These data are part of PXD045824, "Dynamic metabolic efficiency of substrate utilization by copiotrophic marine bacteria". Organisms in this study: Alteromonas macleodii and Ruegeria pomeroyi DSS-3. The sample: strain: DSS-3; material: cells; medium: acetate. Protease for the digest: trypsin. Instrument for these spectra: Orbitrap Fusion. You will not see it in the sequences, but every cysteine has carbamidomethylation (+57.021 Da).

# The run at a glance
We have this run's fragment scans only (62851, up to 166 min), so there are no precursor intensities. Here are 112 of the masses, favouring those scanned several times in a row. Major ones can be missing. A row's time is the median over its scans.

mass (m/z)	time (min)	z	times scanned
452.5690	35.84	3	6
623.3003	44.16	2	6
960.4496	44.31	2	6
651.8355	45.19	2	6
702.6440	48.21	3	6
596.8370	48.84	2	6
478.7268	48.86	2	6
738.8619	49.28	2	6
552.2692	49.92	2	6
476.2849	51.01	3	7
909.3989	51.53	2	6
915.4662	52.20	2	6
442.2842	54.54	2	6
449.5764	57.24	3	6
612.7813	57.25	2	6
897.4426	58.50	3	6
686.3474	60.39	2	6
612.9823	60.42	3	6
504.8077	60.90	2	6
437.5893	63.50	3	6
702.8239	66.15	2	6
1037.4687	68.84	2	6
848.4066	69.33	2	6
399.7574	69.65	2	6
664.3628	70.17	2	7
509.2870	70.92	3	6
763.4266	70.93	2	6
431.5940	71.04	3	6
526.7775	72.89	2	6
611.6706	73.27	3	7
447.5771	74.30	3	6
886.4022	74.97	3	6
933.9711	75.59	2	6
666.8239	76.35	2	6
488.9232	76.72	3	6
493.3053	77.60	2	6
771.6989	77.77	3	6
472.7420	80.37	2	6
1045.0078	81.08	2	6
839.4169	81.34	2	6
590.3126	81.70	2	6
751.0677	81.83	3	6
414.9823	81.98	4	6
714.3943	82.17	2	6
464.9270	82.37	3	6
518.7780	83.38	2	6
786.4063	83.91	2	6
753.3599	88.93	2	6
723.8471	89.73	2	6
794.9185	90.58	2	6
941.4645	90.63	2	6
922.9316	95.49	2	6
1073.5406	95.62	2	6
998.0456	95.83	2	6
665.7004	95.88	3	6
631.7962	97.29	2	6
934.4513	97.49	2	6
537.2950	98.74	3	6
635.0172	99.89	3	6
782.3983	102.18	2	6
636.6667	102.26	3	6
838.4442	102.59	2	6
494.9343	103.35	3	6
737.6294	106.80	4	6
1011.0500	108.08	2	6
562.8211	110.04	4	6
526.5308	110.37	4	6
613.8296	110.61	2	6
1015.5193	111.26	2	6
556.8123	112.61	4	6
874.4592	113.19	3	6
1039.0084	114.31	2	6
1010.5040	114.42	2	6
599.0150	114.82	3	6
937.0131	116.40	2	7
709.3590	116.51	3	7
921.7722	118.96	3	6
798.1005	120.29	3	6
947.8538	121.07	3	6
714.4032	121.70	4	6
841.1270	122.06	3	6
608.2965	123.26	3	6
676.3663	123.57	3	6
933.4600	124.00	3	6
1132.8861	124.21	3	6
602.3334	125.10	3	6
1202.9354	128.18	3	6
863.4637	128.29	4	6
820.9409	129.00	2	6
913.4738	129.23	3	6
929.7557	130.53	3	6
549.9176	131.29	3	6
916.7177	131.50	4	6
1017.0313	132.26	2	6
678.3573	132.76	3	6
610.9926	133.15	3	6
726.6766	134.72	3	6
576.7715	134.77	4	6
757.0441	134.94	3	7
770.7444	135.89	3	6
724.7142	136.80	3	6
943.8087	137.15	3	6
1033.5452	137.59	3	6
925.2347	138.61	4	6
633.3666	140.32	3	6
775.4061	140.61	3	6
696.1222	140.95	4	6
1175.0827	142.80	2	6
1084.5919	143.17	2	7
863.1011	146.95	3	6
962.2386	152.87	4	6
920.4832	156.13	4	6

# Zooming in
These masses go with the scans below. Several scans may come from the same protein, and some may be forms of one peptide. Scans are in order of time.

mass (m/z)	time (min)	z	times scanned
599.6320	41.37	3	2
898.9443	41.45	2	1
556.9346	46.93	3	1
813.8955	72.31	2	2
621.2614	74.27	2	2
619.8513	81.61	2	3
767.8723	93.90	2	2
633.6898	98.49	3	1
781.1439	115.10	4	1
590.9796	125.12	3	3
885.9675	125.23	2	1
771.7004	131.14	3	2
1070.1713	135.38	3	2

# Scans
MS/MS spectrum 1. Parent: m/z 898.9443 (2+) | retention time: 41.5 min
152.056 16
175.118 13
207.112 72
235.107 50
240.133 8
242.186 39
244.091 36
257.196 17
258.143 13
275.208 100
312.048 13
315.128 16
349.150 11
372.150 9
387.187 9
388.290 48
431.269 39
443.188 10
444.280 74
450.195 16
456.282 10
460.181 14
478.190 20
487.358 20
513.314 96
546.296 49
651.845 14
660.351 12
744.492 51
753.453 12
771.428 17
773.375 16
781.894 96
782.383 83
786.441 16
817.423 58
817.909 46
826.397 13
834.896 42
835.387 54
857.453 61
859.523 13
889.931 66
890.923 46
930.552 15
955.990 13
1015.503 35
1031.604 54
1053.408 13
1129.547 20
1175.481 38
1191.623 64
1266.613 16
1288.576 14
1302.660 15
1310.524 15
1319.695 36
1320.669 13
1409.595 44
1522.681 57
Sequence: YAGGEQCTADKEVLKK
Estimated confidence: near certain, 99%
From: Putrescine-binding periplasmic protein (potD, Q5LT08)
Peak assignments:
207.112  a2
235.107  b2
240.133  int KE-H2O
242.186  int LK
244.091  int GGE
257.196  y2-H2O
258.143  int KE
275.208  y2
315.128  int GEQ
349.150  b4
372.150  int GGEQ
388.290  y3
450.195  a5
460.181  b5-H2O
478.190  b5
487.358  y4
651.845  y11-NH3++
660.351  y11++
744.492  y6
773.375  y14-NH3++
781.894  y14++
859.523  y7
889.931  parent-H2O++
930.552  y8
1031.604  y9
1191.623  y10
1302.660  y11-NH3
1310.524  b12
1319.695  y11
1409.595  b13
1522.681  b14

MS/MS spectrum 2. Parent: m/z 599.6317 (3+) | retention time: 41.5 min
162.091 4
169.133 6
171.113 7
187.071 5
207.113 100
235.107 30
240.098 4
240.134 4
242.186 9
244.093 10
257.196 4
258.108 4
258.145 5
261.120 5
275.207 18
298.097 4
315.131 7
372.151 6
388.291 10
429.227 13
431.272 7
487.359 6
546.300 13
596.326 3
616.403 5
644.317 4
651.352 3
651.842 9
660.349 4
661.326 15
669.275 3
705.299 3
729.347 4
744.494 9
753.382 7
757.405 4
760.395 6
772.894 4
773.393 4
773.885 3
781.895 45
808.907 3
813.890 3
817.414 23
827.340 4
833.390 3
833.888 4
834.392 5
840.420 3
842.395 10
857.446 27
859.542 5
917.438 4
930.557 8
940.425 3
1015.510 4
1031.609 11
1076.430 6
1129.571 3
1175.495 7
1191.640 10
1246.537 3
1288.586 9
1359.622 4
The same neutral mass as scan 1, in a different charge state and at about the same time. The peaks in common include scan 1's y3, y4, y6, y8, y9, y10, y11++ and y14++.
Sequence: YAGGEQCTADKEVLKK
Estimated confidence: near certain, 99%
From: Putrescine-binding periplasmic protein (potD, Q5LT08)
Peak assignments:
187.071  int GE
207.113  a2
235.107  b2
240.098  int EQ-H2O
240.134  int KE-H2O
242.186  int LK
244.093  int GGE
257.196  y2-H2O
258.108  int EQ
258.145  int KE
275.207  y2
315.131  int GEQ
372.151  int GGEQ
388.291  y3
487.359  y4
596.326  y10++
616.403  y5
651.352  y11-H2O++
651.842  y11-NH3++
660.349  y11++
705.299  b13++
744.494  y6
753.382  y13++
772.894  y14-H2O++
773.393  y14-H2O++ iso1
781.895  y14++
808.907  y15-NH3++
817.414  y15++
930.557  y8
1031.609  y9
1191.640  y10

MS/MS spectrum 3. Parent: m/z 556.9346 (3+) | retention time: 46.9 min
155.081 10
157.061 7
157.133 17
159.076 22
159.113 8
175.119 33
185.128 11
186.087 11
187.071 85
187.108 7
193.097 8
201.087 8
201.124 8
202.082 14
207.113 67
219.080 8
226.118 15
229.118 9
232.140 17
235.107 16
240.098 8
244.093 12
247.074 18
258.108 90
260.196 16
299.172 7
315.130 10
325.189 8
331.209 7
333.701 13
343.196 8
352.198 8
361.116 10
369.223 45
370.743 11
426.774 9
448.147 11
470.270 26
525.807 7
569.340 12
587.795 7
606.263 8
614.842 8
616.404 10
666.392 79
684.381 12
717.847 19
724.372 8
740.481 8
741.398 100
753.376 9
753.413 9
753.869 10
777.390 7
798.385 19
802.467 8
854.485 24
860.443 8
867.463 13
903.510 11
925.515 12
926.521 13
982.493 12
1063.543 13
Compared with scan 2, the neutral mass is about 128.09 Da lighter. Recurring here: that scan's b2. Shifted by that mass: scan 2's y3 to 260.196 (y2 here), y6 to 616.404 (y5 here), y8 to 802.467 (y7 here), y9 to 903.510 (y8 here), y10 to 1063.543 (y9 here).
Sequence: YAGGEQCTADKEVLK
Estimated confidence: near certain, 99%
From: Putrescine-binding periplasmic protein (potD, Q5LT08)
Peak assignments:
207.113  a2
235.107  b2
260.196  y2
587.795  y10-NH3++
616.404  y5
717.847  y13++
753.376  y14++
802.467  y7
903.510  y8
1063.543  y9

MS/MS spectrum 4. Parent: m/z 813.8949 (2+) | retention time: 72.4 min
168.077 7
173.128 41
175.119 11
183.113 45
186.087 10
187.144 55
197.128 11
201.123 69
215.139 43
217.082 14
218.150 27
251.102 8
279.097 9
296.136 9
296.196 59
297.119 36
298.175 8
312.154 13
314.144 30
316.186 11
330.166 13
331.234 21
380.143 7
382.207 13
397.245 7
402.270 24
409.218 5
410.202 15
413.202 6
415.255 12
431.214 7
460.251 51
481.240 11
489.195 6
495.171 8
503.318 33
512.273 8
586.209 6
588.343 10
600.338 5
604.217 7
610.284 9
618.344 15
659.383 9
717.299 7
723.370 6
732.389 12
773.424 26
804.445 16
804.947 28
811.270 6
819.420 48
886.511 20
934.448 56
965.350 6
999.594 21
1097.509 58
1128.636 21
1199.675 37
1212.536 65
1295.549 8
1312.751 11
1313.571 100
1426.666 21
Sequence: VTITDYDSNDTALAK
Estimated confidence: near certain, 99%
From: Putrescine-binding periplasmic protein (potD, Q5LT08)
Peak assignments:
173.128  a2
183.113  b2-H2O
187.144  int TI-CO
197.128  int TI-H2O
201.123  b2
215.139  int TI
217.082  int TD
218.150  y2
251.102  int DY-CO
279.097  int DY
296.196  b3-H2O
298.175  int TIT-H2O
312.154  int ITD-H2O
316.186  int TIT
330.166  int ITD
331.234  y3
380.143  int TDY
397.245  b4-H2O
402.270  y4
415.255  b4
431.214  int TITD
495.171  int TDYD
503.318  y5
512.273  b5-H2O
600.338  y6-H2O
618.344  y6
732.389  y7
819.420  y8
934.448  y9
1097.509  y10
1212.536  y11
1426.666  y13
Probable second peptide in the scan: QGQIAELINAKPTSR/2 at m/z 813.45, with y1 175.119, b2 186.087, b3 314.144, y4 460.251, y5 588.343, y6 659.383, y7 773.424, y8 886.511, y9 999.594, y10 1128.636, y11 1199.675, y12 1312.751

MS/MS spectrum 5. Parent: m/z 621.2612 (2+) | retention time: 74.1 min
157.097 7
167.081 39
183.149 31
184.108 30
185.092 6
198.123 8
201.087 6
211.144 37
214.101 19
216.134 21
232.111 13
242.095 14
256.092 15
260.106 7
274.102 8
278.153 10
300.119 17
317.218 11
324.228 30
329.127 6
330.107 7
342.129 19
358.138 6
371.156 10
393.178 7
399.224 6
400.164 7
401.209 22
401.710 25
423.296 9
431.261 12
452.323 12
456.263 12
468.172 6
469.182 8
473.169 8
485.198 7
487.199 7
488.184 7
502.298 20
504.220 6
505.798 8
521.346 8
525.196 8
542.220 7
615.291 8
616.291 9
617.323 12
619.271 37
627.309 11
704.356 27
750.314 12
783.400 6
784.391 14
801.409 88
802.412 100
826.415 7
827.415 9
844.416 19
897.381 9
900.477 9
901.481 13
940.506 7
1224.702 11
Sequence: GSEAFMPEDMK
Estimated confidence: very likely, 90%
From: Putrescine-binding periplasmic protein (potD, Q5LT08)
Peak assignments:
256.092  b3-H2O
274.102  b3
278.153  y2
393.178  y3
619.271  y5
750.314  y6
897.381  y7

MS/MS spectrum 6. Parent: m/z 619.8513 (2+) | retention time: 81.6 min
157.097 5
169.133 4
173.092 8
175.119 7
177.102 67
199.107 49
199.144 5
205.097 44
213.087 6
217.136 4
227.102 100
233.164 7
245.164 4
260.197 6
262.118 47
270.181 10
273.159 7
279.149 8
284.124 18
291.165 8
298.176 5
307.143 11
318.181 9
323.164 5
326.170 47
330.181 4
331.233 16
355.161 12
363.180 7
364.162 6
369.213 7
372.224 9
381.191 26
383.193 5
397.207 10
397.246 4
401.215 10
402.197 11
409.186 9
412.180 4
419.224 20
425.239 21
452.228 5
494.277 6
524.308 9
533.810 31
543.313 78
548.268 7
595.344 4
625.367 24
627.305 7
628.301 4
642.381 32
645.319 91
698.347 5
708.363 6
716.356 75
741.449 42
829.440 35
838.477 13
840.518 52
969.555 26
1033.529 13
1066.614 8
Sequence: TAPEVVVPDALK
Estimated confidence: near certain, 99%
From: Putrescine-binding periplasmic protein (potD, Q5LT08)
Peak assignments:
173.092  b2
260.197  y2
284.124  int PDA
326.170  int PEV
331.233  y3
383.193  int VPDA
397.207  int APEV
425.239  int PEVV
524.308  int PEVVV
533.810  y10++
543.313  y5
642.381  y6
741.449  y7
840.518  y8
969.555  y9
1066.614  y10
Probable second peptide in the scan: GFGFIAPEQGSK/2 at m/z 619.31, with b2 205.097, b3 262.118, y3 291.165, b4 409.186, y4 419.224, y5 548.268, y6 645.319, y7 716.356, y8 829.440, y10 1033.529

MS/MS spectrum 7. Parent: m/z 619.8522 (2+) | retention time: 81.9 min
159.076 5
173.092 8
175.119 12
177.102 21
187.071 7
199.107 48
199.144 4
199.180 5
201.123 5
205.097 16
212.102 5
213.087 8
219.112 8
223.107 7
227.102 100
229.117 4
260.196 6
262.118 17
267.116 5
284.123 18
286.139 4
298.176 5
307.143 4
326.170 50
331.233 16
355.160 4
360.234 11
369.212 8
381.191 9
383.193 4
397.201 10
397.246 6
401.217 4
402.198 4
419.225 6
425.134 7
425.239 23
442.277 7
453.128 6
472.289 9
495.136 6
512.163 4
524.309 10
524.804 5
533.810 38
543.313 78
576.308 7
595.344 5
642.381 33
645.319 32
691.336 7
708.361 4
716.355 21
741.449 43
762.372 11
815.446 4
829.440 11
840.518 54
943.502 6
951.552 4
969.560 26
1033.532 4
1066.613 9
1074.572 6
Same precursor as scan 6 and at about the same time. Shared peaks include scan 6's y3, y5, y6, y7, y8, y9, y10 and y10++.
Sequence: TAPEVVVPDALK
Estimated confidence: near certain, 99%
From: Putrescine-binding periplasmic protein (potD, Q5LT08)
Peak assignments:
173.092  b2
260.196  y2
284.123  int PDA
326.170  int PEV
331.233  y3
383.193  int VPDA
425.239  int PEVV
524.309  int PEVVV
524.804  y10-H2O++
533.810  y10++
543.313  y5
642.381  y6
741.449  y7
840.518  y8
951.552  y9-H2O
969.560  y9
1066.613  y10
1074.572  b11-H2O
Probable second peptide in the scan: GFGFIAPEQGSK/2 at m/z 619.31, with b2 205.097, b3 262.118, y4 419.225, y6 645.319, y7 716.355, y8 829.440, y10 1033.532

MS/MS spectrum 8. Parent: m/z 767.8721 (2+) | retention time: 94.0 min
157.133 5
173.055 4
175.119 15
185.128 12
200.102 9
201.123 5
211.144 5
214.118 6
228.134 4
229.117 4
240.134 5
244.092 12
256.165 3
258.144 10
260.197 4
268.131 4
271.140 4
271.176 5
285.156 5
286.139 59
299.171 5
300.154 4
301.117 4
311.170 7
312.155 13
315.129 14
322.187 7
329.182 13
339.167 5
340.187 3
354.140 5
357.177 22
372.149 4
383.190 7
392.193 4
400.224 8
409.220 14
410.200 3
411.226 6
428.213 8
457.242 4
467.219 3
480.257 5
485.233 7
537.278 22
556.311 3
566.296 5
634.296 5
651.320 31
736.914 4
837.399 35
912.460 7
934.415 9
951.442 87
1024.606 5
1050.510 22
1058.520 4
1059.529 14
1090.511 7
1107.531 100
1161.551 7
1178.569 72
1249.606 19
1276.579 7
Sequence: GDLAAGVNWNGASFR
Estimated confidence: near certain, 99%
From: Putrescine-binding periplasmic protein (potD, Q5LT08)
Peak assignments:
157.133  int LA-CO
173.055  b2
175.119  y1
185.128  int LA
200.102  int AAG
201.123  int DL-CO
214.118  int VN
228.134  int AGV
229.117  int DL
256.165  int LAA
258.144  a3
268.131  b3-H2O
271.140  int GVN
286.139  b3
299.171  int AAGV
300.154  int DLA
322.187  y2
329.182  a4
339.167  b4-H2O
357.177  b4
392.193  y3-NH3
409.220  y3
410.200  b5-H2O
428.213  b5
457.242  a6
467.219  b6-H2O
480.257  y4
485.233  b6
537.278  y5
566.296  b7-H2O
634.296  y6-NH3
651.320  y6
837.399  y7
934.415  y8-NH3
951.442  y8
1050.510  y9
1090.511  y10-NH3
1107.531  y10
1161.551  y11-NH3
1178.569  y11
1249.606  y12

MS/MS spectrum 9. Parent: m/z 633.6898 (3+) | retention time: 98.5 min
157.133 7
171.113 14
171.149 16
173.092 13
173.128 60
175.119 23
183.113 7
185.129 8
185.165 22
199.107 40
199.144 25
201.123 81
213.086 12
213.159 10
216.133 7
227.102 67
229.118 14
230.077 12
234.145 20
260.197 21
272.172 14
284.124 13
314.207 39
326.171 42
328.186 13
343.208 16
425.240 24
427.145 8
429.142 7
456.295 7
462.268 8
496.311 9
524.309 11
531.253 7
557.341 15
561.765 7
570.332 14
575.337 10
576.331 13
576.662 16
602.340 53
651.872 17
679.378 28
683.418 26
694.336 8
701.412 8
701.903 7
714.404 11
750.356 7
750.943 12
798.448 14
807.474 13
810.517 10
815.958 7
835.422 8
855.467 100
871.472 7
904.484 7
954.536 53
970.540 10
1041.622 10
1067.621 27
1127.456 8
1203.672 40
Sequence: TAPEVVVPDALKGAAFVSK
Estimated confidence: very likely, 90%
From: Putrescine-binding periplasmic protein (potD, Q5LT08)
Peak assignments:
173.092  b2
216.133  y2-H2O
234.145  y2
284.124  int PDA
326.171  int PEV
328.186  int EVV
425.240  int PEVV
462.268  y4-H2O
524.309  int PEVVV
576.331  y17+++
576.662  y17+++ iso1
602.340  y12++
651.872  y13++
679.378  y7
701.412  y14++
750.943  y15++
807.474  y8
1203.672  y12
Probable second peptide in the scan: SILVGDLNIAPR/2 at m/z 634.37, with y1 175.119, b2 201.123, y2 272.172, b3 314.207, y3 343.208, y4 456.295, y5 570.332, y6 683.418, y7 798.448, y8 855.467, y9 954.536, y10 1067.621

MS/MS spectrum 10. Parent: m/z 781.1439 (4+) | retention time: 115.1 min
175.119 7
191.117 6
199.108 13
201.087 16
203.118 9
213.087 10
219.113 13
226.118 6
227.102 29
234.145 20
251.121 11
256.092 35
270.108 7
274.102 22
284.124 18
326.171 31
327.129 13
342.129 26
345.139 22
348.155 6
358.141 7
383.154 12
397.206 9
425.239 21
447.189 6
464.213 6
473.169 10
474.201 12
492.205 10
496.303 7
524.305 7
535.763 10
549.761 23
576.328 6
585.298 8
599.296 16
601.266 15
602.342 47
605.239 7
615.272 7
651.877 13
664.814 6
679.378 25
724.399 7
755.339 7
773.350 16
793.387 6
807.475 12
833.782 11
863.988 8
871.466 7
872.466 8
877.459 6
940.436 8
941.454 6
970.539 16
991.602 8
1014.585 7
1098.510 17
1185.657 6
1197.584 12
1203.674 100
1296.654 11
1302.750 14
Against scan 9, this peptide measures about 1222.50 Da heavier. Shared peaks include scan 9's y2, y7, y8, y12, y12++, y13++ and y17+++.
Sequence: GSEAFMPEDMKTAPEVVVPDALKGAAFVSK
Estimated confidence: very likely, 90%
From: Putrescine-binding periplasmic protein (potD, Q5LT08)
Peak assignments:
191.117  int AF-CO
199.108  int PE-CO
201.087  int EA
213.087  int PD
219.113  int AF
227.102  int PE
234.145  y2
256.092  b3-H2O
274.102  b3
284.124  int PDA
326.171  int PEV
327.129  b4-H2O
342.129  int PED
345.139  b4
348.155  int EAF
358.141  int MPE
397.206  int APEV
425.239  int PEVV
464.213  a5
473.169  int MPED
474.201  b5-H2O
492.205  b5
496.303  y10++
524.305  int PEVVV
576.328  y17+++
601.266  int PEDMK
602.342  y12++
605.239  b6-H2O
651.877  y13++
679.378  y7
807.475  y8
833.782  y24+++
863.988  y17++
877.459  y25+++
991.602  y10
1185.657  y12-H2O
1203.674  y12
1302.750  y13

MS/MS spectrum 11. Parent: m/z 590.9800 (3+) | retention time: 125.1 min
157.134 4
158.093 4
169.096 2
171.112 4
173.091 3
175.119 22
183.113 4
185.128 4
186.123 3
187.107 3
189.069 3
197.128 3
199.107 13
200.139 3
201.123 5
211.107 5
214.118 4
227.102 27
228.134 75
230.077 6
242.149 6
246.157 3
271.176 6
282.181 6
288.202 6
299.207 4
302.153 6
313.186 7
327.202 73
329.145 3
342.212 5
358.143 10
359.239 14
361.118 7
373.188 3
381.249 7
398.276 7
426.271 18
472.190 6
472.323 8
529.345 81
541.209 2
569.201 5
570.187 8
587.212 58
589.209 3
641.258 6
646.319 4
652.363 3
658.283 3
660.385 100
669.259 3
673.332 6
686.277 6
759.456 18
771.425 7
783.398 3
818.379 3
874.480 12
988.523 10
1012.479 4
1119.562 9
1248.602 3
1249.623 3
Sequence: INVVPEMNDVMGLAIR
Estimated confidence: near certain, 99%
From: Putrescine-binding periplasmic protein (potD, Q5LT08)
Peak assignments:
157.134  int LA-CO
158.093  y1-NH3
171.112  int GL
175.119  y1
185.128  int LA
186.123  int NV-CO
189.069  int MG
197.128  int VP
199.107  int PE-CO
200.139  a2
211.107  b2-NH3
214.118  int NV
227.102  int PE
228.134  b2
230.077  int ND
242.149  int GLA
271.176  y2-NH3
288.202  y2
299.207  a3
302.153  int MGL
313.186  int NVV
327.202  b3
329.145  int NDV
342.212  y3-NH3
358.143  int PEM
359.239  y3
361.118  int MND
373.188  int MGLA
398.276  a4
426.271  b4
472.323  y4
529.345  y5
587.212  int PEMND
652.363  b6
660.385  y6
673.332  y12++
686.277  int PEMNDV
759.456  y7
783.398  b7
874.480  y8
988.523  y9
1012.479  b9
1119.562  y10
1248.602  y11

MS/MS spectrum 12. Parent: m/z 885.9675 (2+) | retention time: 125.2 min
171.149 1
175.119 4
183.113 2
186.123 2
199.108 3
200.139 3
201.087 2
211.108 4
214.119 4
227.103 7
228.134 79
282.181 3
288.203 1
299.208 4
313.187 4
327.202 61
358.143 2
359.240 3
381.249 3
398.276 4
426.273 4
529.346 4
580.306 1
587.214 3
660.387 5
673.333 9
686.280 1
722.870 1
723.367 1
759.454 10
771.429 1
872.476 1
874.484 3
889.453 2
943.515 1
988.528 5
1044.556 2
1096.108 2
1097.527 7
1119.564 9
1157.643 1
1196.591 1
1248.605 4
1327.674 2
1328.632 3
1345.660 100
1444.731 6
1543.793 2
Same neutral mass as scan 11, in a different charge state and at about the same time. Recurring here: that scan's y5, y6, y7, y8, y9, y10, y11 and y12++.
Sequence: INVVPEMNDVMGLAIR
Estimated confidence: near certain, 99%
From: Putrescine-binding periplasmic protein (potD, Q5LT08)
Peak assignments:
175.119  y1
186.123  int NV-CO
199.108  int PE-CO
200.139  a2
211.108  b2-NH3
214.119  int NV
227.103  int PE
228.134  b2
288.203  y2
299.208  a3
313.187  int NVV
327.202  b3
358.143  int PEM
359.240  y3
398.276  a4
426.273  b4
529.346  y5
587.214  int PEMND
660.387  y6
673.333  y12++
686.280  int PEMNDV
722.870  y13++
723.367  y13++ iso1
759.454  y7
874.484  y8
988.528  y9
1119.564  y10
1248.605  y11
1328.632  y12-NH3
1345.660  y12
1444.731  y13
1543.793  y14
Probable second peptide in the scan: EAMLGLITATPDLDALK/2 at m/z 886.47, with b2 201.087, y7 771.429, y8 872.476, y9 943.515, y10 1044.556, y11 1157.643

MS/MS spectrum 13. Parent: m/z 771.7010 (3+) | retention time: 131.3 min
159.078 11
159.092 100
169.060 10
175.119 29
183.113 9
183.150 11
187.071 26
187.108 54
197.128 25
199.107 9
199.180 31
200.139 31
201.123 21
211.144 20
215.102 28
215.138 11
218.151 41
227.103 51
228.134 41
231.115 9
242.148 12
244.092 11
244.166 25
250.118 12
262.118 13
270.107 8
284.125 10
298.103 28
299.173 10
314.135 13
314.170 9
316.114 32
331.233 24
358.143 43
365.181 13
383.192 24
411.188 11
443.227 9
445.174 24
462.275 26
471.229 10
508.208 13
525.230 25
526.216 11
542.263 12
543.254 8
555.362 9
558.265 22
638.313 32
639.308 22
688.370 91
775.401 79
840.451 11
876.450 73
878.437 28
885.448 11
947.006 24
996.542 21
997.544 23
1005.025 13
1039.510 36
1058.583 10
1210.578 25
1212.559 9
Sequence: EGELNIFNWGNYTSPEMIAK
Estimated confidence: near certain, 99%
From: Putrescine-binding periplasmic protein (potD, Q5LT08)
Peak assignments:
159.078  a2
159.092  immonium W
169.060  b2-H2O
187.071  b2
199.107  int PE-CO
200.139  y2-H2O
201.123  y2-NH3
218.151  y2
227.103  int PE
228.134  int LN
262.118  int FN
298.103  b3-H2O
314.135  int SPE
316.114  b3
331.233  y3
358.143  int PEM
411.188  b4-H2O
445.174  int SPEM
462.275  y4
471.229  int PEMI
525.230  b5-H2O
526.216  b5-NH3
542.263  int PEMIA
638.313  b6-H2O
688.370  y6
775.401  y7
876.450  y8
1039.510  y9
1210.578  y11

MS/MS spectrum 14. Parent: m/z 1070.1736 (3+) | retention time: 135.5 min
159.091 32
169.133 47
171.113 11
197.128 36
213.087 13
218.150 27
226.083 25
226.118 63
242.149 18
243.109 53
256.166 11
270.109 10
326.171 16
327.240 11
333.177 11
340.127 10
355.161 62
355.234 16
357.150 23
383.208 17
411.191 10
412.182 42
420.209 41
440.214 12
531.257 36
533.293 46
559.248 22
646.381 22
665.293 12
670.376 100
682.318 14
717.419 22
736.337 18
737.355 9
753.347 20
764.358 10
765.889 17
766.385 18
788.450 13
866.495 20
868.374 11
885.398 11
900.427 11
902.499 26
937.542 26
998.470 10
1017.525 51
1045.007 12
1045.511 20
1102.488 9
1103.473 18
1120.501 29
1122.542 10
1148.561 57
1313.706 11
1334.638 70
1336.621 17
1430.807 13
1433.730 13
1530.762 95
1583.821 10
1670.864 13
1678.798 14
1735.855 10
Sequence: NQNPDIAFGYPQEGFPVWMDNAAILSDAK
Estimated confidence: near certain, 99%
From: Putrescine-binding periplasmic protein (potD, Q5LT08)
Peak assignments:
159.091  immonium W
169.133  int PV-CO
197.128  int PV
213.087  int PD
218.150  y2
226.083  b2-NH3
226.118  int PQ
243.109  b2
256.166  int AAI
326.171  int PDI
333.177  y3
340.127  b3-NH3
355.161  int PQE
357.150  b3
383.208  int PVW
412.182  int PQEG
420.209  y4
440.214  int NPDI
533.293  y5
559.248  int PQEGF
646.381  y6
665.293  b6-NH3
682.318  b6
717.419  y7
736.337  b7-NH3
753.347  b7
765.889  y14++
766.385  y14++ iso1
788.450  y8
900.427  b8
902.499  y9
1017.525  y10
1045.007  y19++
1045.511  y19++ iso1
1102.488  b10-H2O
1103.473  b10-NH3
1120.501  b10
1148.561  y11
1334.638  y12
1433.730  y13
1530.762  y14

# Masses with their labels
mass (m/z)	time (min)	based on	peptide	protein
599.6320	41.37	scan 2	YAGGEQCTADKEVLKK	potD
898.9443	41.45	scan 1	YAGGEQCTADKEVLKK	potD
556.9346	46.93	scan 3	YAGGEQCTADKEVLK	potD
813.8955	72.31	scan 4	VTITDYDSNDTALAK	potD
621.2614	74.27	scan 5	GSEAFMPEDMK	potD
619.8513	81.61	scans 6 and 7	TAPEVVVPDALK	potD
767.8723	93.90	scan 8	GDLAAGVNWNGASFR	potD
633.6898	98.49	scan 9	TAPEVVVPDALKGAAFVSK	potD
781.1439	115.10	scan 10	GSEAFMPEDMKTAPEVVVPDALKGAAFVSK	potD
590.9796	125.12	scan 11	INVVPEMNDVMGLAIR	potD
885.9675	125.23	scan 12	INVVPEMNDVMGLAIR	potD
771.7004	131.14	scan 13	EGELNIFNWGNYTSPEMIAK	potD
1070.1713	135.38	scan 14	NQNPDIAFGYPQEGFPVWMDNAAILSDAK	potD

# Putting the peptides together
- Scans 1, 2, 3, 4, 5, 6, 7, 8, 9, 10, 11, 12, 13 and 14: 11 peptides of Putrescine-binding periplasmic protein (potD, Q5LT08). These scans cover residues 19-38, 47-61, 156-187, 213-227, 230-258 and 291-320 of its 339 residues.